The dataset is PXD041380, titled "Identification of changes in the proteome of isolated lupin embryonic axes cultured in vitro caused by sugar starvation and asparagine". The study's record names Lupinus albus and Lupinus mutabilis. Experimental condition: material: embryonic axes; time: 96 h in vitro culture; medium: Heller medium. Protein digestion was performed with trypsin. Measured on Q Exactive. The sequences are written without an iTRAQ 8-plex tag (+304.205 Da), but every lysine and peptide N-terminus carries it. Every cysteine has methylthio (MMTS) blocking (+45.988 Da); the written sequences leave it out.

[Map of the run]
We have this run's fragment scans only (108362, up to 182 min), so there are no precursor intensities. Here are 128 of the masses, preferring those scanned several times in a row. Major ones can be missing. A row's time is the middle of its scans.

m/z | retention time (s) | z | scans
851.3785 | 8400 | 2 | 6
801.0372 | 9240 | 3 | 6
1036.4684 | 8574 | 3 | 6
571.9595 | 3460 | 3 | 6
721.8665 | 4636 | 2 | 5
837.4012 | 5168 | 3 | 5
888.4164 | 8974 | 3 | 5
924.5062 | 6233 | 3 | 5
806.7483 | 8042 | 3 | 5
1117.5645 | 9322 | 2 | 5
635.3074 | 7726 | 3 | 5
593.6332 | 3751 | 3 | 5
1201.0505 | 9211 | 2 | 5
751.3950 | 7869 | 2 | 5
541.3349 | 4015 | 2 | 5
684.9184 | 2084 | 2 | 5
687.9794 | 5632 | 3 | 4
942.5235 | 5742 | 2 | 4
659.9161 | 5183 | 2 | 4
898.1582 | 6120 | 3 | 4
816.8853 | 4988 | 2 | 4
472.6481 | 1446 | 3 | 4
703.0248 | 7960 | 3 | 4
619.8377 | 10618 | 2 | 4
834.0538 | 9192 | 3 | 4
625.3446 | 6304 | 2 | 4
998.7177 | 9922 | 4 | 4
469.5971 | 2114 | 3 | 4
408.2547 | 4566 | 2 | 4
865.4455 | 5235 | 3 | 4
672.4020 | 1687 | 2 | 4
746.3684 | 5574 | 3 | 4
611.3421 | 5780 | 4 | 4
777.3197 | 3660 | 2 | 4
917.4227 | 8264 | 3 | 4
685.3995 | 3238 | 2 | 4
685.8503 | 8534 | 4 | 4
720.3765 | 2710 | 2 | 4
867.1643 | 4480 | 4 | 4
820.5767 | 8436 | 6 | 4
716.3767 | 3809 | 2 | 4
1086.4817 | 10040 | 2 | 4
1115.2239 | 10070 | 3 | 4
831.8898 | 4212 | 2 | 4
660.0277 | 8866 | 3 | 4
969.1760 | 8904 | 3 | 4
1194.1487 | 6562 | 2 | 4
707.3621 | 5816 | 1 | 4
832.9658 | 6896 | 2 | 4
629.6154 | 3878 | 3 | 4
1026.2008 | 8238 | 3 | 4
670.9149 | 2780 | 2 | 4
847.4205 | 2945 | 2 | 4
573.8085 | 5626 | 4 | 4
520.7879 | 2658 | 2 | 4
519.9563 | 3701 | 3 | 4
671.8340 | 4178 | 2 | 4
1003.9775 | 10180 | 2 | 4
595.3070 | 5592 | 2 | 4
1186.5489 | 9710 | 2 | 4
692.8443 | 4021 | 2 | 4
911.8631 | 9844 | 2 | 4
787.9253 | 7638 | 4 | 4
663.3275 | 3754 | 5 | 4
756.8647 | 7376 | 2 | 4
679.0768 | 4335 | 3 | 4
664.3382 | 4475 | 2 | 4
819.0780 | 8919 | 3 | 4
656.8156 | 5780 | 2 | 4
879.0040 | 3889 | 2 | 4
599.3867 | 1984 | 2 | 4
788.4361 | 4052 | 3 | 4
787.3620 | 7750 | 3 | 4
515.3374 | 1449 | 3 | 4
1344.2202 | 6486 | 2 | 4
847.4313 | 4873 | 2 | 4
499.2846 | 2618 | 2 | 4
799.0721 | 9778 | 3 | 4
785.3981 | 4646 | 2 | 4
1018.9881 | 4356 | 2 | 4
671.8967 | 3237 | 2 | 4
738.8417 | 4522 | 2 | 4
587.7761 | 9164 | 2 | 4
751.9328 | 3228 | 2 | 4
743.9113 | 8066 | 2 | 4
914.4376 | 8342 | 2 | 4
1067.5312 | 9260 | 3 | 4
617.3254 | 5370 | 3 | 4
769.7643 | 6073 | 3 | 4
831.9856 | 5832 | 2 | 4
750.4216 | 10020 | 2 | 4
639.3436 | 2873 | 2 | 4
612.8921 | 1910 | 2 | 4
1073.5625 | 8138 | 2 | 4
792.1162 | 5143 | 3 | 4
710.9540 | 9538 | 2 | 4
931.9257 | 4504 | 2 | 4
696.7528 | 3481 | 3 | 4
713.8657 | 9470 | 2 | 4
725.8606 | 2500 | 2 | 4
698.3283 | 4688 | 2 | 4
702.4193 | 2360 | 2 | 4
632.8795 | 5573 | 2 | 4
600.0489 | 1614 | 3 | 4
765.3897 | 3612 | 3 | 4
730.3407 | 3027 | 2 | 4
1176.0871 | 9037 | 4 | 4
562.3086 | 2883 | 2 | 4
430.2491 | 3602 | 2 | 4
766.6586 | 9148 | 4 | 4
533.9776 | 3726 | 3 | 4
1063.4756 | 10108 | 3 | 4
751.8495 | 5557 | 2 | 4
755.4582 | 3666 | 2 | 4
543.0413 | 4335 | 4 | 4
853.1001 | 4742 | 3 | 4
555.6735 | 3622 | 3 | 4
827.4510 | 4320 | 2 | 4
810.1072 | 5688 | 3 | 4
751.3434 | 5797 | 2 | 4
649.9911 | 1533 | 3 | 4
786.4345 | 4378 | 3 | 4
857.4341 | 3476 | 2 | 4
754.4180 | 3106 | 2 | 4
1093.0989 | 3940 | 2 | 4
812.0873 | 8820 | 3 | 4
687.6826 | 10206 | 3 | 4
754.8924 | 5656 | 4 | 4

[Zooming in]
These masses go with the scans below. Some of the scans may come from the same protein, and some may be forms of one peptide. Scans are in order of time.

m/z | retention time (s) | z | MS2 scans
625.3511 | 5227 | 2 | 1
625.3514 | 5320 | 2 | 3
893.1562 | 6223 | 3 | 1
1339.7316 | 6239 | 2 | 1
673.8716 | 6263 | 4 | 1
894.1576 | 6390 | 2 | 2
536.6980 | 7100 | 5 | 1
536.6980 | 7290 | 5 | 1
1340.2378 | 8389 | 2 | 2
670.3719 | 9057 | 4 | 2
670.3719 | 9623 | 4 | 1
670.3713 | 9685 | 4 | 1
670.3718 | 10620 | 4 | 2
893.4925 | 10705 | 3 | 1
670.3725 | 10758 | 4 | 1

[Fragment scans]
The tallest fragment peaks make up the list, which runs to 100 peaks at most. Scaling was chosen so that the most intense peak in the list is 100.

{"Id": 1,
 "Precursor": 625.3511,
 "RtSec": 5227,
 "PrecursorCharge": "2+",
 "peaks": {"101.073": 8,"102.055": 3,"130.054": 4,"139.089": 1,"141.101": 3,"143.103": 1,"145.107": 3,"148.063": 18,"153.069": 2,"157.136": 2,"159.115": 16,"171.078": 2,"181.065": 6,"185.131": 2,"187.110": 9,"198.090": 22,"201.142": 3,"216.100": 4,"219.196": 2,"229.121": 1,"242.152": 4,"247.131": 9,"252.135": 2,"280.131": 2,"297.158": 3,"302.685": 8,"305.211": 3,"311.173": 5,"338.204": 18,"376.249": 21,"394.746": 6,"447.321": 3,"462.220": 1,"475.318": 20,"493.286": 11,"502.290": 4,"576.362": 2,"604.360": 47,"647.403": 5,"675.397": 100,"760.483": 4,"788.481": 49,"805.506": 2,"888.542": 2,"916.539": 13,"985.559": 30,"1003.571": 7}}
Annotation: 247.131: y2 +VE | 462.220: y4 +QS | 376.249: b1 +A | 475.318: b2 +V | 604.360: b3 +E | 675.397: b4 +A | 788.481: b5 +I | 916.539: b6 +Q | 1003.571: b7 +S | 229.121: y2-H2O | 985.559: b7-H2O | 447.321: a2 | 576.362: a3 | 647.403: a4 | 760.483: a5 | 888.542: a6 | 102.055: immonium E | 305.211: tag ion
Candidate: AVEAIQSVE
Estimated confidence: confident

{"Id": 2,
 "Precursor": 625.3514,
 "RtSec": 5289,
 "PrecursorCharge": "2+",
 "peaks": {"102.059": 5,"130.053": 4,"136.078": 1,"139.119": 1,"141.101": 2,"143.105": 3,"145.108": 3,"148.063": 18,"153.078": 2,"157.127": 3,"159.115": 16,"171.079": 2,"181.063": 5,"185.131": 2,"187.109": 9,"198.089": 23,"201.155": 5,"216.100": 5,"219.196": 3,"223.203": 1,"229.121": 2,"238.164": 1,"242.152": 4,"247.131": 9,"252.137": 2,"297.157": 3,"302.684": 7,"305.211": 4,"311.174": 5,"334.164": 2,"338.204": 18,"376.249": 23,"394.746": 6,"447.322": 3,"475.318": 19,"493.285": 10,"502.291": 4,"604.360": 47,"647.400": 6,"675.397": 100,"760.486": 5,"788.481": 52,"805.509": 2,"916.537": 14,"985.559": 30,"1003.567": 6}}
The same precursor as scan 1. The peaks in common include that scan's b1, b2, b3, b4, b5, b6, b7 and y2.
Annotation: 247.131: y2 +VE | 334.164: y3 +S | 376.249: b1 +A | 475.318: b2 +V | 604.360: b3 +E | 675.397: b4 +A | 788.481: b5 +I | 916.537: b6 +Q | 1003.567: b7 +S | 229.121: y2-H2O | 985.559: b7-H2O | 447.322: a2 | 647.400: a4 | 760.486: a5 | 187.109: int(SV) | 305.211: tag ion
Candidate: AVEAIQSVE
Estimated confidence: confident

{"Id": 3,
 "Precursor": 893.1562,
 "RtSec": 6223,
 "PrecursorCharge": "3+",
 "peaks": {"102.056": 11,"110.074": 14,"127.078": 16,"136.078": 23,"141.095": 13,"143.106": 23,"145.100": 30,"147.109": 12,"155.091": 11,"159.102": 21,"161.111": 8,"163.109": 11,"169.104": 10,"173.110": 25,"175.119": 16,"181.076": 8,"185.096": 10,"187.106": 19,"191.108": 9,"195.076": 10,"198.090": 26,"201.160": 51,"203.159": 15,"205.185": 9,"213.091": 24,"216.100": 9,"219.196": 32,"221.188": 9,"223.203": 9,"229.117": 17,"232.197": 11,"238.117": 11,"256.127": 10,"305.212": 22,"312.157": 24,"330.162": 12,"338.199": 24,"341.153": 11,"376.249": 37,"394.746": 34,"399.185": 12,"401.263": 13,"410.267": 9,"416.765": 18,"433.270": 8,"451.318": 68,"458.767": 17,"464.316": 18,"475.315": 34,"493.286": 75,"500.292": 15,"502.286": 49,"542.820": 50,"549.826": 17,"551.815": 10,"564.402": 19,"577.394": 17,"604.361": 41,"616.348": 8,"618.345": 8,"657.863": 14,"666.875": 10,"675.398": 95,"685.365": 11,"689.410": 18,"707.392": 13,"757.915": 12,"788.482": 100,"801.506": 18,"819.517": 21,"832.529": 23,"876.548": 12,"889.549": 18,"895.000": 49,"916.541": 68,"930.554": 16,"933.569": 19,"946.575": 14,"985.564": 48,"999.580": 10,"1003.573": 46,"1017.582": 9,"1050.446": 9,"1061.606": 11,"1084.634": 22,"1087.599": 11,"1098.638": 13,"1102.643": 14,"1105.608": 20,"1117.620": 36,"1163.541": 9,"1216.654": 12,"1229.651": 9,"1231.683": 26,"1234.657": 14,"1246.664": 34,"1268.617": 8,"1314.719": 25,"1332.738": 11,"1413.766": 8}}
Against scan 2, this peptide measures about 1427.76 Da heavier. Recurring here: that scan's b1, b2, b3, b4, b5, b6 and b7.
Annotation: 451.318: y1 +K | 564.402: y2 +I | 819.517: y5 +PGT | 410.267: y5^2 | 876.548: y6 +G | 933.569: y7 +G | 1332.738: y11 | 666.875: y11^2 | 376.249: b1 +A | 475.315: b2 +V | 604.361: b3 +E | 675.398: b4 +A | 788.482: b5 +I | 916.541: b6 +Q | 1003.573: b7 +S | 1102.643: b8 +V | 1231.683: b9 +E | 801.506: y5-H2O | 401.263: y5-H2O^2 | 1087.599: y9-NH3 | 1216.654: y10-NH3 | 657.863: y11-H2O^2 | 985.564: b7-H2O | 1084.634: b8-H2O | 238.117: int(PGT-H2O) | 256.127: int(PGT) | 102.056: immonium E | 305.212: tag ion
Candidate: AVEAIQSVENVEGNGGPGTIK
Estimated confidence: confident

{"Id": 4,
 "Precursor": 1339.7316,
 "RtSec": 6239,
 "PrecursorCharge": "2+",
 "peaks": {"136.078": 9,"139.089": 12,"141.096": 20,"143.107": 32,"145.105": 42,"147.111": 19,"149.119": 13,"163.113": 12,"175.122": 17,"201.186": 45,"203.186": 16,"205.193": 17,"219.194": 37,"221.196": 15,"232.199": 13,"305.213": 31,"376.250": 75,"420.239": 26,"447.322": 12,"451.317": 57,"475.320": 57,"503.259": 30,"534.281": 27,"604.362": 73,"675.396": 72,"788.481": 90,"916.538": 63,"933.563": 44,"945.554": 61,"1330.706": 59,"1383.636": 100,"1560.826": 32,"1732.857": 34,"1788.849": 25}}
Annotation: 451.317: y1 +K | 933.563: y7 | 376.250: b1 +A | 475.320: b2 +V | 604.362: b3 +E | 675.396: b4 +A | 788.481: b5 +I | 916.538: b6 +Q | 447.322: a2 | 305.213: tag ion
Candidate: AVEAIQSIETVEGNGGPGTIK
Estimated confidence: tentative
Alternatives: AVEAIQSVENVEGN[+0.9840]GGPGTIK [doubtful]; AVEAIQSVENVEGNGGPGTIK picked at isotope +1 [doubtful]

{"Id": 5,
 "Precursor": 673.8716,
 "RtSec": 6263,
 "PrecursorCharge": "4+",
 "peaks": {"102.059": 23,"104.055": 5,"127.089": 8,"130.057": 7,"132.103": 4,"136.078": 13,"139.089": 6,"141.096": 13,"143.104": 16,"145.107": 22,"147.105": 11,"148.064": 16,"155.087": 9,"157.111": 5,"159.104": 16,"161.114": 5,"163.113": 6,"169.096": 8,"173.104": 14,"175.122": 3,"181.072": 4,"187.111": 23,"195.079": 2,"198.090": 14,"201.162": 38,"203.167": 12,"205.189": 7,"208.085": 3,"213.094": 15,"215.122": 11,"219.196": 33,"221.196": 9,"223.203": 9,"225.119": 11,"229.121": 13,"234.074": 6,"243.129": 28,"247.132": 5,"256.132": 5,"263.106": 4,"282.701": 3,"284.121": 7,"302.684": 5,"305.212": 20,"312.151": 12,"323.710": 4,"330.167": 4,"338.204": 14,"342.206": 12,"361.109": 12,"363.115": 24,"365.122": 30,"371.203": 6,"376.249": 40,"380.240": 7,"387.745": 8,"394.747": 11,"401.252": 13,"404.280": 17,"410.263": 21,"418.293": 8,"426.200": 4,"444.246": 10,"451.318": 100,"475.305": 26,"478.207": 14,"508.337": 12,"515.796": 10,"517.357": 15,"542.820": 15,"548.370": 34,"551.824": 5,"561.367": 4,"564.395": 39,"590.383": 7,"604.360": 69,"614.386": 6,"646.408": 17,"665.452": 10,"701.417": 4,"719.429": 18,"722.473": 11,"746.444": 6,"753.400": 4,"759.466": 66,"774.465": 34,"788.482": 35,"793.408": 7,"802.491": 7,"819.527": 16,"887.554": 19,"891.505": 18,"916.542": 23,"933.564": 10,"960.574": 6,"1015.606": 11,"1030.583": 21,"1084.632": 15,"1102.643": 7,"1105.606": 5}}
Annotation: 451.318: y1 +K | 564.395: y2 +I | 282.701: y2^2 | 665.452: y3 +T | 722.473: y4 +G | 819.527: y5 +P | 410.263: y5^2 | 933.564: y7 +GG | 1105.606: y9 +GN[+0.9840] | 376.249: b1 +A | 604.360: b3 +VE | 788.482: b5 +AI | 916.542: b6 +Q | 1102.643: b8 +SV | 802.491: y5-NH3 | 1030.583: y8-H2O | 515.796: y8-H2O^2 | 1084.632: b8-H2O | 305.212: tag ion
Candidate: AVEAIQSVEIIEGN[+0.9840]GGPGTIK picked at isotope +1
Estimated confidence: fairly confident

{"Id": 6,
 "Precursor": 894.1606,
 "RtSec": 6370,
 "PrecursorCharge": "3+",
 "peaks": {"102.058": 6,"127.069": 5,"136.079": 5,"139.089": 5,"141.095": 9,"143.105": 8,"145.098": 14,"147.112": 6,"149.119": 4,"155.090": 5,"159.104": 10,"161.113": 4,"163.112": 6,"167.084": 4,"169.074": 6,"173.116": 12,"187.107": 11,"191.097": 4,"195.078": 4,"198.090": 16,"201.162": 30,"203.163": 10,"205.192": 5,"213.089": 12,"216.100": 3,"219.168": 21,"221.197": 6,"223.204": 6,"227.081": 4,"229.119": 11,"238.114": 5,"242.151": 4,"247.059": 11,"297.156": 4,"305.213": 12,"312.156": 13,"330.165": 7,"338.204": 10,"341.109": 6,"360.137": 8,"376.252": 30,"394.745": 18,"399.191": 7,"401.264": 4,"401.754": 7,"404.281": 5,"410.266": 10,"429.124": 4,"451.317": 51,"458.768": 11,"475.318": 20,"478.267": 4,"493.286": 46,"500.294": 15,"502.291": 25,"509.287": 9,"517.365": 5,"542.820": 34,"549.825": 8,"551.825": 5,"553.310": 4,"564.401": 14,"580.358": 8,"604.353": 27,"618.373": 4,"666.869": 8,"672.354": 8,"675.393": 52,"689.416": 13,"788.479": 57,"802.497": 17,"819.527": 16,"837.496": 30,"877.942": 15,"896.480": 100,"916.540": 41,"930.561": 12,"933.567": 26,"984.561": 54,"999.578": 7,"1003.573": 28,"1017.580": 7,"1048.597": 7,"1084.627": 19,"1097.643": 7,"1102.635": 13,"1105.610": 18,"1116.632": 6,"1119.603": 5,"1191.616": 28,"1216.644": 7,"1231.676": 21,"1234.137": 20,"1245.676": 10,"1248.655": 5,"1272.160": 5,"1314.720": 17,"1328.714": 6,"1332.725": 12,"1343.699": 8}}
Annotation: 451.317: y1 +K | 564.401: y2 +I | 819.527: y5 +PGT | 410.266: y5^2 | 933.567: y7 +GG | 1048.597: y8 +N[+0.9840] | 1105.610: y9 +G | 553.310: y9^2 | 376.252: b1 +A | 475.318: b2 +V | 604.353: b3 +E | 675.393: b4 +A | 788.479: b5 +I | 916.540: b6 +Q | 1003.573: b7 +S | 1102.635: b8 +V | 1231.676: b9 +E | 802.497: y5-NH3 | 401.264: y5-H2O^2 | 401.754: y5-NH3^2 | 458.768: y7-NH3^2 | 1216.644: y10-H2O | 1084.627: b8-H2O | 1328.714: b10-NH3 | 305.213: tag ion
Candidate: AVEAIQSVENVEGN[+0.9840]GGPGTIK picked at isotope +2
Estimated confidence: fairly confident

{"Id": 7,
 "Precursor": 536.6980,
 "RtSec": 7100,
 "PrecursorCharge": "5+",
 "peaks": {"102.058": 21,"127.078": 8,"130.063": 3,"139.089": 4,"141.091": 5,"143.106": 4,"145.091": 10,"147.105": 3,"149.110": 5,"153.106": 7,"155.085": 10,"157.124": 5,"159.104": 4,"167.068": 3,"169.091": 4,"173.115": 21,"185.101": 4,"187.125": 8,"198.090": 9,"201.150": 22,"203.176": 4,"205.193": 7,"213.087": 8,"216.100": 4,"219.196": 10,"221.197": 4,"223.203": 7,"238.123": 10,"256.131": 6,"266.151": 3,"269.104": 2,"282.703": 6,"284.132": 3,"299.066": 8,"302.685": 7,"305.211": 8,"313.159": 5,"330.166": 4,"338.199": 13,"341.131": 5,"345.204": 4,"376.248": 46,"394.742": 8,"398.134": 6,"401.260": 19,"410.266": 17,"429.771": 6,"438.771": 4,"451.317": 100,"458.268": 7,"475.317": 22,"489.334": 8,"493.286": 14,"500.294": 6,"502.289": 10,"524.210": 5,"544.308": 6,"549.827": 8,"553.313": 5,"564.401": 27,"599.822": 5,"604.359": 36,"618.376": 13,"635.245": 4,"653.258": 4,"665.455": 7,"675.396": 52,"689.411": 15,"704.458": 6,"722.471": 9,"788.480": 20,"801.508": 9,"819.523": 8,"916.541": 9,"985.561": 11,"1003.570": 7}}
Annotation: 451.317: y1 +K | 564.401: y2 +I | 282.703: y2^2 | 665.455: y3 +T | 722.471: y4 +G | 819.523: y5 +P | 410.266: y5^2 | 438.771: y6^2 +G | 553.313: y9^2 +GN[+0.9840]G | 376.248: b1 +A | 475.317: b2 +V | 604.359: b3 +E | 675.396: b4 +A | 788.480: b5 +I | 916.541: b6 +Q | 1003.570: b7 +S | 704.458: y4-H2O | 801.508: y5-H2O | 401.260: y5-H2O^2 | 429.771: y6-H2O^2 | 544.308: y9-H2O^2 | 985.561: b7-H2O | 256.131: int(PGT) | 305.211: tag ion
Candidate: AVEAIQSVENVEGN[+0.9840]GGPGTIK picked at isotope +1
Estimated confidence: tentative
Alternatives: AVEAIQSVENVEGNGGPGTIK picked at isotope +2 [doubtful]; AVEAIQSIETVEGNGGPGTIK picked at isotope +1 [doubtful]; AVEAIQSVEN[+0.9840]VEGNGGPGTIK picked at isotope +1 [doubtful]

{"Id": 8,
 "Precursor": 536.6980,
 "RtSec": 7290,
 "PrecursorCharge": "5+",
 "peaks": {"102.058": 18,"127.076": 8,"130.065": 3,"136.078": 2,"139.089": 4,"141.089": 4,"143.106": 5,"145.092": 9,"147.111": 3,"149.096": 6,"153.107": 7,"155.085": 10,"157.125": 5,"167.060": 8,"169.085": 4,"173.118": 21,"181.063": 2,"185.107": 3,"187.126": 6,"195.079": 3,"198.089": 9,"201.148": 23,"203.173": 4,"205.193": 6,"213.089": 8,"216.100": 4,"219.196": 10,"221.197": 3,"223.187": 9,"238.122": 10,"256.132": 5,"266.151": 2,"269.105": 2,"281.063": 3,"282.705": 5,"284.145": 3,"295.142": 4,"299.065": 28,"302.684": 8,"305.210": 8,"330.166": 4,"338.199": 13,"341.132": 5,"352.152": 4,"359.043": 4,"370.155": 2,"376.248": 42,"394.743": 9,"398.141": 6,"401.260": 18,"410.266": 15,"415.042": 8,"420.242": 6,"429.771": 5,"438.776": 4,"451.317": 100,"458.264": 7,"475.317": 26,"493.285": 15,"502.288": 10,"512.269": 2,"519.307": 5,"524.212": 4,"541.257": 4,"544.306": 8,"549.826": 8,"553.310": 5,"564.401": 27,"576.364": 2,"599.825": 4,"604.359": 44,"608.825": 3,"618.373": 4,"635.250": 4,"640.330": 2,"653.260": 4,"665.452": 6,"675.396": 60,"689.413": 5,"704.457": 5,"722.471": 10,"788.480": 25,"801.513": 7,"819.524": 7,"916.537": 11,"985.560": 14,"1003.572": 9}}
Annotation: 451.317: y1 +K | 564.401: y2 +I | 282.705: y2^2 | 665.452: y3 +T | 722.471: y4 +G | 819.524: y5 +P | 410.266: y5^2 | 438.776: y6^2 +G | 553.310: y9^2 +GN[+0.9840]G | 376.248: b1 +A | 475.317: b2 +V | 604.359: b3 +E | 675.396: b4 +A | 788.480: b5 +I | 916.537: b6 +Q | 1003.572: b7 +S | 704.457: y4-H2O | 801.513: y5-H2O | 401.260: y5-H2O^2 | 429.771: y6-H2O^2 | 544.306: y9-H2O^2 | 608.825: y10-H2O^2 | 985.560: b7-H2O | 576.364: a3 | 305.210: tag ion
Candidate: AVEAIQSVENVEGN[+0.9840]GGPGTIK picked at isotope +1
Estimated confidence: tentative
Alternatives: AVEAIQSVENVEGNGGPGTIK picked at isotope +2 [doubtful]; AVEAIQSIETVEGNGGPGTIK picked at isotope +1 [doubtful]; AVEAIQSVEN[+0.9840]VEGNGGPGTIK picked at isotope +1 [doubtful]

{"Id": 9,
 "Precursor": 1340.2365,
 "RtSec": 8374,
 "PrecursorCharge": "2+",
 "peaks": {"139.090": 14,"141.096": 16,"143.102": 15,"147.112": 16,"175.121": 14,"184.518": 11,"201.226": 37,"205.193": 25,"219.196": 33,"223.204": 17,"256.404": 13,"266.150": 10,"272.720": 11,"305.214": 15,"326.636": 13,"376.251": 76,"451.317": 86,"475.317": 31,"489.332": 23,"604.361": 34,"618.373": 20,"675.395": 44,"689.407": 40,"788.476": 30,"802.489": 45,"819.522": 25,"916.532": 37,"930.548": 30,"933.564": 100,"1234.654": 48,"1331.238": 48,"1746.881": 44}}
Annotation: 451.317: y1 +K | 819.522: y5 | 933.564: y7 +GG | 1234.654: y10 +EGN[+0.9840] | 376.251: b1 +A | 475.317: b2 +V | 604.361: b3 +E | 675.395: b4 +A | 788.476: b5 +I | 916.532: b6 +Q | 802.489: y5-NH3 | 305.214: tag ion
Candidate: AVEAIQSVENVEGN[+0.9840]GGPGTIK picked at isotope +1
Estimated confidence: fairly confident

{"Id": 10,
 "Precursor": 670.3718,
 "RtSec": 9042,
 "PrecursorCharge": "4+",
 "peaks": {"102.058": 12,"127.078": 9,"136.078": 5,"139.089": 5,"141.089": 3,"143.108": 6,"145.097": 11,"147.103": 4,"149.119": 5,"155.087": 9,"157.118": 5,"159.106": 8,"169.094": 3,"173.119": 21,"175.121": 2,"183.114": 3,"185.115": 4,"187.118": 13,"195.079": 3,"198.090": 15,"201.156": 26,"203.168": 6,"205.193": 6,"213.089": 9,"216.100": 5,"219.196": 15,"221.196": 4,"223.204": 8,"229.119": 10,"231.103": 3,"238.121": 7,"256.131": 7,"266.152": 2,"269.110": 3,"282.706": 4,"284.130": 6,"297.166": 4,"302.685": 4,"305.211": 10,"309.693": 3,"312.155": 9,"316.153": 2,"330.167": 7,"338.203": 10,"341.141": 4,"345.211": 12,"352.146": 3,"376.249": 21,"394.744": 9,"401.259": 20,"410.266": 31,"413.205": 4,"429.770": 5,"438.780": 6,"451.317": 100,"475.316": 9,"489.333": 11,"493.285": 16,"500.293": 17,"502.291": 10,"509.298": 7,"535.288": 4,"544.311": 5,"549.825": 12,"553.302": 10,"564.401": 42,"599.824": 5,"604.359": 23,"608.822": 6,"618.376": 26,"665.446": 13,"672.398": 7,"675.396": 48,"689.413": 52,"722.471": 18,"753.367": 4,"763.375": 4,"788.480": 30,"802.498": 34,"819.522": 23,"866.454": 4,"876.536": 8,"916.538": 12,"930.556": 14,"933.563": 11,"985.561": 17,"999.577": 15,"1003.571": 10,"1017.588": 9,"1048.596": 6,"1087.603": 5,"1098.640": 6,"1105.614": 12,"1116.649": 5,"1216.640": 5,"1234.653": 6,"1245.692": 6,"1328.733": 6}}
Annotation: 451.317: y1 +K | 564.401: y2 +I | 282.706: y2^2 | 665.446: y3 +T | 722.471: y4 +G | 819.522: y5 +P | 410.266: y5^2 | 876.536: y6 +G | 438.780: y6^2 | 933.563: y7 +G | 376.249: b1 +A | 475.316: b2 +V | 604.359: b3 +E | 675.396: b4 +A | 788.480: b5 +I | 916.538: b6 +Q | 1003.571: b7 +S | 1116.649: b8 +I | 1245.692: b9 +E | 802.498: y5-NH3 | 401.259: y5-H2O^2 | 429.770: y6-H2O^2 | 1087.603: y9-NH3 | 1216.640: y10-NH3 | 608.822: y10-NH3^2 | 985.561: b7-H2O | 1098.640: b8-H2O | 1328.733: b10-H2O | 229.119: int(VE) | 312.155: int(SIE-H2O) | 330.167: int(SIE) | 305.211: tag ion
Candidate: AVEAIQSIETVEGNGGPGTIK
Estimated confidence: fairly confident

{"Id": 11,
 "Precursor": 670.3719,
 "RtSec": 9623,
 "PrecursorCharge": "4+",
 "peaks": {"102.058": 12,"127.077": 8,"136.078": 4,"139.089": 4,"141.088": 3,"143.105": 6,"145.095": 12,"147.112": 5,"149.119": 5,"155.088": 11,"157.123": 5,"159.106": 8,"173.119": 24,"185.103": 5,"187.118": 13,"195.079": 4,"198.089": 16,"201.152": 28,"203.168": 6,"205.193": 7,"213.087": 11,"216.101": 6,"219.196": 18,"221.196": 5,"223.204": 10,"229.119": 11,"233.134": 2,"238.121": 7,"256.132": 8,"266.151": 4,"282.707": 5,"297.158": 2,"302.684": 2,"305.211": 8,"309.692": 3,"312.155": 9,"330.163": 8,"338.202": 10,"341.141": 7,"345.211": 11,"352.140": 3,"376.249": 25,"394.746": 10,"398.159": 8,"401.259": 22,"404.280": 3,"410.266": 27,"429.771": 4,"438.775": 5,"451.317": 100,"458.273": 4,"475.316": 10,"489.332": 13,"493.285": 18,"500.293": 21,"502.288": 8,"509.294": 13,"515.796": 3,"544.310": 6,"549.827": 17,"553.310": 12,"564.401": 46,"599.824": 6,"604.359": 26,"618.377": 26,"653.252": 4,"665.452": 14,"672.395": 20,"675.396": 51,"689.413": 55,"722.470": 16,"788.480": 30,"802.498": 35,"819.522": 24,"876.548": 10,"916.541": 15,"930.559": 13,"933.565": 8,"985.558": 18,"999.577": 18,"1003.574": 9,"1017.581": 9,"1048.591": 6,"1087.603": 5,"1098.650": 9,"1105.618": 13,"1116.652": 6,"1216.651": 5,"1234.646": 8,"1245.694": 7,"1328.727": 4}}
The same precursor as scan 10, but 10 min later. Recurring here: scan 10's y2^2, y3, y4, y5, y5^2, y6, y6^2 and y7.
Annotation: 451.317: y1 +K | 564.401: y2 +I | 282.707: y2^2 | 665.452: y3 +T | 722.470: y4 +G | 819.522: y5 +P | 410.266: y5^2 | 876.548: y6 +G | 438.775: y6^2 | 933.565: y7 +G | 376.249: b1 +A | 475.316: b2 +V | 604.359: b3 +E | 675.396: b4 +A | 788.480: b5 +I | 916.541: b6 +Q | 1003.574: b7 +S | 1116.652: b8 +I | 1245.694: b9 +E | 802.498: y5-NH3 | 401.259: y5-H2O^2 | 429.771: y6-H2O^2 | 515.796: y8-NH3^2 | 1087.603: y9-NH3 | 544.310: y9-NH3^2 | 1216.651: y10-NH3 | 985.558: b7-H2O | 1098.650: b8-H2O | 1328.727: b10-H2O | 229.119: int(VE) | 312.155: int(SIE-H2O) | 330.163: int(SIE) | 305.211: tag ion
Candidate: AVEAIQSIETVEGNGGPGTIK
Estimated confidence: fairly confident

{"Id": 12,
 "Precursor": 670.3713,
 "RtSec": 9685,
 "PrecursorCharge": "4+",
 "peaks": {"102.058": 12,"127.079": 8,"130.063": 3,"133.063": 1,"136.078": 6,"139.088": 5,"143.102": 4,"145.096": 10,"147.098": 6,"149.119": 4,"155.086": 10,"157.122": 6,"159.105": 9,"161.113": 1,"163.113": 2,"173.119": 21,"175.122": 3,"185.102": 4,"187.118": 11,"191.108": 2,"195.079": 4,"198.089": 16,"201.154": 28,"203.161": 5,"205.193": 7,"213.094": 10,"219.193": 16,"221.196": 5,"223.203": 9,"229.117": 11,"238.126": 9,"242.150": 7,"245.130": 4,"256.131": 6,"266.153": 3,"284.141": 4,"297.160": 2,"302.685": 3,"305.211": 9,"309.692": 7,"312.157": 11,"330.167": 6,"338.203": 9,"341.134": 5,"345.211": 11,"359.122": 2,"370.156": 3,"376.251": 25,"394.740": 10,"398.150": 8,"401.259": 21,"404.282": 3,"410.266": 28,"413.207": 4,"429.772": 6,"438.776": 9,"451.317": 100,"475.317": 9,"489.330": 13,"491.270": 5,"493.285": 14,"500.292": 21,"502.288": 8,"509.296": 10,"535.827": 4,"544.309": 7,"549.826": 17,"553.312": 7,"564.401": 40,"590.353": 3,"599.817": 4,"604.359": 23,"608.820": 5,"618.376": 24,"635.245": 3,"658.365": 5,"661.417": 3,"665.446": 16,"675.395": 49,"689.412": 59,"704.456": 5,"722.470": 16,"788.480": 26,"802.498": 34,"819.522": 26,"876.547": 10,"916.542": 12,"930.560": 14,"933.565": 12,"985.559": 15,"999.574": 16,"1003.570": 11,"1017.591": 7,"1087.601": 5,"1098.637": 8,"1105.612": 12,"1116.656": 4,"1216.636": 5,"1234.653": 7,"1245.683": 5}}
The same precursor as scan 10, but 11 min later. Shared peaks include that scan's y2, y3, y4, y5, y5^2, y6, y6^2 and y7.
Annotation: 451.317: y1 +K | 564.401: y2 +I | 665.446: y3 +T | 722.470: y4 +G | 819.522: y5 +P | 410.266: y5^2 | 876.547: y6 +G | 438.776: y6^2 | 933.565: y7 +G | 376.251: b1 +A | 475.317: b2 +V | 604.359: b3 +E | 675.395: b4 +A | 788.480: b5 +I | 916.542: b6 +Q | 1003.570: b7 +S | 1116.656: b8 +I | 704.456: y4-H2O | 802.498: y5-NH3 | 401.259: y5-H2O^2 | 429.772: y6-H2O^2 | 1087.601: y9-NH3 | 544.309: y9-NH3^2 | 1216.636: y10-NH3 | 608.820: y10-NH3^2 | 658.365: y11-NH3^2 | 985.559: b7-H2O | 1098.637: b8-H2O | 229.117: int(VE) | 242.150: int(IQ) | 312.157: int(SIE-H2O) | 330.167: int(SIE) | 305.211: tag ion
Candidate: AVEAIQSIETVEGNGGPGTIK
Estimated confidence: fairly confident

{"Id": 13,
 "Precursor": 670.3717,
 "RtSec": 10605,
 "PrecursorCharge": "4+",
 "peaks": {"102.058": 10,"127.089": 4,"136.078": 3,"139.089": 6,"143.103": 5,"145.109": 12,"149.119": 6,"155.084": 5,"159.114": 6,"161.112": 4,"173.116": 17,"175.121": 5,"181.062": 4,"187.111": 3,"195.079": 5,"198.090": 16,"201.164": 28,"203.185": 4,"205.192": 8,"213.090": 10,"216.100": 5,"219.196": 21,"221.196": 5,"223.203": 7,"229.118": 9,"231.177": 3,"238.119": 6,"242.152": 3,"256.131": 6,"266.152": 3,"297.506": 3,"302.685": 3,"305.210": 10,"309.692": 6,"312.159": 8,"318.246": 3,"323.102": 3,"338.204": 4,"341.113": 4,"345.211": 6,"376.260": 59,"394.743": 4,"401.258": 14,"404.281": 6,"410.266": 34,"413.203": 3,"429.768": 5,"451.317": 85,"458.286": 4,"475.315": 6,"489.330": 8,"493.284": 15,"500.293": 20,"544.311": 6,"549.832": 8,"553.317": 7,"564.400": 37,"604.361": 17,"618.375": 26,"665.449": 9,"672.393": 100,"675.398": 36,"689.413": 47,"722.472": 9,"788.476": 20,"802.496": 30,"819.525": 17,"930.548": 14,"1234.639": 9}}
The same precursor as scan 10, but 26 min later. Recurring here: scan 10's b4, b5, y1, y2, y3, y4, y5 and y5^2.
Annotation: 451.317: y1 +K | 564.400: y2 +I | 665.449: y3 +T | 722.472: y4 +G | 819.525: y5 +P | 410.266: y5^2 | 475.315: b2 +AV | 604.361: b3 +E | 675.398: b4 +A | 788.476: b5 +I | 802.496: y5-NH3 | 401.258: y5-H2O^2 | 429.768: y6-H2O^2 | 458.286: y7-H2O^2 | 544.311: y9-NH3^2 | 238.119: int(PGT-H2O) | 256.131: int(PGT) | 305.210: tag ion
Candidate: AVEAIQSIETVEGNGGPGTIK
Estimated confidence: leaning
Alternatives: AVEAIQSVENVEGNGGPGTIK picked at isotope +1 [doubtful]
Another sequence also explains some of the peaks.

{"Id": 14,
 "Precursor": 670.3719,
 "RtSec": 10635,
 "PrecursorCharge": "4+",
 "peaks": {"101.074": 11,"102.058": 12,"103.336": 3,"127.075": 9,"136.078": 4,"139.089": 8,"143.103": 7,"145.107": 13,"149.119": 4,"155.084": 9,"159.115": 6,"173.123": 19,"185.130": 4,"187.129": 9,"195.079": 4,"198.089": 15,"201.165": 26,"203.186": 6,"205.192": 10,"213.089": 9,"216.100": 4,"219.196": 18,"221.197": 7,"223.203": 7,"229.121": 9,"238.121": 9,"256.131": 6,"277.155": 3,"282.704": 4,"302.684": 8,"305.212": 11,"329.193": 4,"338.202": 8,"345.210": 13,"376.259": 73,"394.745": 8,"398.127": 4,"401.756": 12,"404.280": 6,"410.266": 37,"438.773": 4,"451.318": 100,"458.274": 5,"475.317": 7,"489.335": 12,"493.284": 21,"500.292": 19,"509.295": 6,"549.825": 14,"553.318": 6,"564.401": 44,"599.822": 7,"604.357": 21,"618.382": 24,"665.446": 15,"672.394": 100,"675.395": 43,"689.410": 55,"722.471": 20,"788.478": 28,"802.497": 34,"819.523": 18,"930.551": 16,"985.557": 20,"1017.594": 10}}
Same precursor as scan 11, but 17 min later. Shared peaks include scan 11's y1, y2, y2^2, y3, y4, y5, y5^2 and y6^2.
Annotation: 451.318: y1 +K | 564.401: y2 +I | 282.704: y2^2 | 665.446: y3 +T | 722.471: y4 +G | 819.523: y5 +P | 410.266: y5^2 | 438.773: y6^2 +G | 475.317: b2 +AV | 604.357: b3 +E | 675.395: b4 +A | 788.478: b5 +I | 802.497: y5-NH3 | 401.756: y5-NH3^2 | 458.274: y7-H2O^2 | 985.557: b7-H2O | 256.131: int(PGT) | 305.212: tag ion
Candidate: AVEAIQSIETVEGNGGPGTIK
Estimated confidence: leaning
Alternatives: AVEAIQSVENVEGNGGPGTIK picked at isotope +1 [doubtful]
Another sequence also explains some of the peaks.

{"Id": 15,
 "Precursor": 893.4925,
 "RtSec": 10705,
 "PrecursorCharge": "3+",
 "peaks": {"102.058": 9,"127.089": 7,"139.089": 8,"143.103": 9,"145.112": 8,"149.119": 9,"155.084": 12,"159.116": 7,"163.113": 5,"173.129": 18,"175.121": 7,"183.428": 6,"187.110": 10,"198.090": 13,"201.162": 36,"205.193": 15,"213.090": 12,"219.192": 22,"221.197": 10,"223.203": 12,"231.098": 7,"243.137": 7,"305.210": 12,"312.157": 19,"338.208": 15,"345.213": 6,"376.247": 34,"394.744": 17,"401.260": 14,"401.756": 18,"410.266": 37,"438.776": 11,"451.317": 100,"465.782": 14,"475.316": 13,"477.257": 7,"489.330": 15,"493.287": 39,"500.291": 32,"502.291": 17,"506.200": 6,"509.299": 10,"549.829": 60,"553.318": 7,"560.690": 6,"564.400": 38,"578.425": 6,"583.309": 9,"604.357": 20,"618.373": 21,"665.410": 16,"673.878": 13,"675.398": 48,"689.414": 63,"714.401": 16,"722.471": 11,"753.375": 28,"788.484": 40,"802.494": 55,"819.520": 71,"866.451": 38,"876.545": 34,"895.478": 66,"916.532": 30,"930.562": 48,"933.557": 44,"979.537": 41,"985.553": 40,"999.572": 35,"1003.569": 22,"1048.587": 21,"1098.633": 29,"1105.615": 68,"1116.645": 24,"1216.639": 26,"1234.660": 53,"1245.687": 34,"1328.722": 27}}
The same neutral mass as scan 12, in a different charge state, but 17 min later. Recurring here: that scan's y1, y2, y4, y5, y5^2, y6, y6^2 and y7.
Annotation: 451.317: y1 +K | 564.400: y2 +I | 722.471: y4 +GT | 819.520: y5 +P | 410.266: y5^2 | 876.545: y6 +G | 438.776: y6^2 | 933.557: y7 +G | 376.247: b1 +A | 475.316: b2 +V | 604.357: b3 +E | 675.398: b4 +A | 788.484: b5 +I | 916.532: b6 +Q | 1003.569: b7 +S | 1116.645: b8 +I | 1245.687: b9 +E | 802.494: y5-NH3 | 401.260: y5-H2O^2 | 401.756: y5-NH3^2 | 1216.639: y10-NH3 | 985.553: b7-H2O | 1098.633: b8-H2O | 1328.722: b10-H2O | 231.098: int(ET) | 305.210: tag ion
Candidate: AVEAIQSIETVEGNGGPGTIK
Estimated confidence: fairly confident

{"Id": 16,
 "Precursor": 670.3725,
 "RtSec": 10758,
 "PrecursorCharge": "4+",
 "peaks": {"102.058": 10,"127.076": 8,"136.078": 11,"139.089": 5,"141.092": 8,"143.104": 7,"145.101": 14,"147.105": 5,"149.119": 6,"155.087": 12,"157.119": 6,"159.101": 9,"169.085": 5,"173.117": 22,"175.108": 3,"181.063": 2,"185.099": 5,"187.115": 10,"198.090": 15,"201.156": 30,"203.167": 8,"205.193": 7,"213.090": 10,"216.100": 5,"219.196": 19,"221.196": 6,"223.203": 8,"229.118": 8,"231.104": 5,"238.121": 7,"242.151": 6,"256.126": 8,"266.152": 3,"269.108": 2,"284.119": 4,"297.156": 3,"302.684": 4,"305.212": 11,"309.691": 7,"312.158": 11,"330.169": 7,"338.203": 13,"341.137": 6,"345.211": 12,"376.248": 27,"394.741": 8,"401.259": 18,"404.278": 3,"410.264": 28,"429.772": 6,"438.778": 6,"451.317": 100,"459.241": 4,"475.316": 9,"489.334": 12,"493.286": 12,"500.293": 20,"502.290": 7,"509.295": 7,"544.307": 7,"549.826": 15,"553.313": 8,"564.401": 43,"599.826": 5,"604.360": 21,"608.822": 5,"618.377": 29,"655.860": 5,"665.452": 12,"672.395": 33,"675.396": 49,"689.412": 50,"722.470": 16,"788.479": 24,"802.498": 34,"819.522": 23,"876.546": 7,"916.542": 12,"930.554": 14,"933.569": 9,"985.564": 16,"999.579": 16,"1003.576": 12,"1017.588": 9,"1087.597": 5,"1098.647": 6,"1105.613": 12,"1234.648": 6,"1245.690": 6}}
The same precursor as scan 11, but 19 min later. Shared peaks include scan 11's y2, y3, y4, y5, y5^2, y6, y6^2 and y7.
Annotation: 451.317: y1 +K | 564.401: y2 +I | 665.452: y3 +T | 722.470: y4 +G | 819.522: y5 +P | 410.264: y5^2 | 876.546: y6 +G | 438.778: y6^2 | 933.569: y7 +G | 376.248: b1 +A | 475.316: b2 +V | 604.360: b3 +E | 675.396: b4 +A | 788.479: b5 +I | 916.542: b6 +Q | 1003.576: b7 +S | 1245.690: b9 +IE | 802.498: y5-NH3 | 401.259: y5-H2O^2 | 429.772: y6-H2O^2 | 1087.597: y9-NH3 | 544.307: y9-NH3^2 | 608.822: y10-NH3^2 | 985.564: b7-H2O | 1098.647: b8-H2O | 229.118: int(VE) | 242.151: int(IQ) | 305.212: tag ion
Candidate: AVEAIQSIETVEGNGGPGTIK
Estimated confidence: fairly confident

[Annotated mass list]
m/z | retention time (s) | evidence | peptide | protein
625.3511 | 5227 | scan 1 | AVEAIQSVE | Putative START-like domain, Bet v I type allergen (A0A6A4PLZ0) (or a close relative)
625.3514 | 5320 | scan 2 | AVEAIQSVE | Putative START-like domain, Bet v I type allergen (A0A6A4PLZ0) (or a close relative)
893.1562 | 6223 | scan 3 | AVEAIQSVENVEGNGGPGTIK | a variant or close relative of Putative START-like domain, Bet v I type allergen (A0A6A4PLZ0)
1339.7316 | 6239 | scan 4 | AVEAIQSIETVEGNGGPGTIK (only a guess) | PR10.2A (or a close relative), if the peptide is right
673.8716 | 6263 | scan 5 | AVEAIQSVEIIEGN[+0.9840]GGPGTIK picked at isotope +1 | a variant or close relative of Putative START-like domain, Bet v I type allergen (A0A6A4PLZ0)
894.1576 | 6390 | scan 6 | AVEAIQSVENVEGN[+0.9840]GGPGTIK picked at isotope +2 | a variant or close relative of Putative START-like domain, Bet v I type allergen (A0A6A4PLZ0)
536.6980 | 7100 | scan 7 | AVEAIQSVENVEGN[+0.9840]GGPGTIK picked at isotope +1 (only a guess) | a variant or close relative of Putative START-like domain, Bet v I type allergen (A0A6A4PLZ0), if the peptide is right
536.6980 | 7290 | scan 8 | AVEAIQSVENVEGN[+0.9840]GGPGTIK picked at isotope +1 (uncertain) | a variant or close relative of Putative START-like domain, Bet v I type allergen (A0A6A4PLZ0), if the peptide is right
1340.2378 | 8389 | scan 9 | AVEAIQSVENVEGN[+0.9840]GGPGTIK picked at isotope +1 | a variant or close relative of Putative START-like domain, Bet v I type allergen (A0A6A4PLZ0)
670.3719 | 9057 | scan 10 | AVEAIQSIETVEGNGGPGTIK | PR10.2A (or a close relative)
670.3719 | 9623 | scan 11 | AVEAIQSIETVEGNGGPGTIK | PR10.2A (or a close relative)
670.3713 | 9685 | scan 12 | AVEAIQSIETVEGNGGPGTIK | PR10.2A (or a close relative)
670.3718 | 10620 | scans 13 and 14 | AVEAIQSIETVEGNGGPGTIK (uncertain) | PR10.2A (or a close relative), if the peptide is right
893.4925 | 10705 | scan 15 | AVEAIQSIETVEGNGGPGTIK | PR10.2A (or a close relative)
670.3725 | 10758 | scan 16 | AVEAIQSIETVEGNGGPGTIK | PR10.2A (or a close relative)

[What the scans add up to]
- Scans 1, 2, 3, 5, 6 and 9: 3 peptides of Putative START-like domain, Bet v I type allergen (Lalb_Chr12g0201051, A0A6A4PLZ0, Lupinus albus) or of its close relatives. Scans 7 and 8 may belong here too.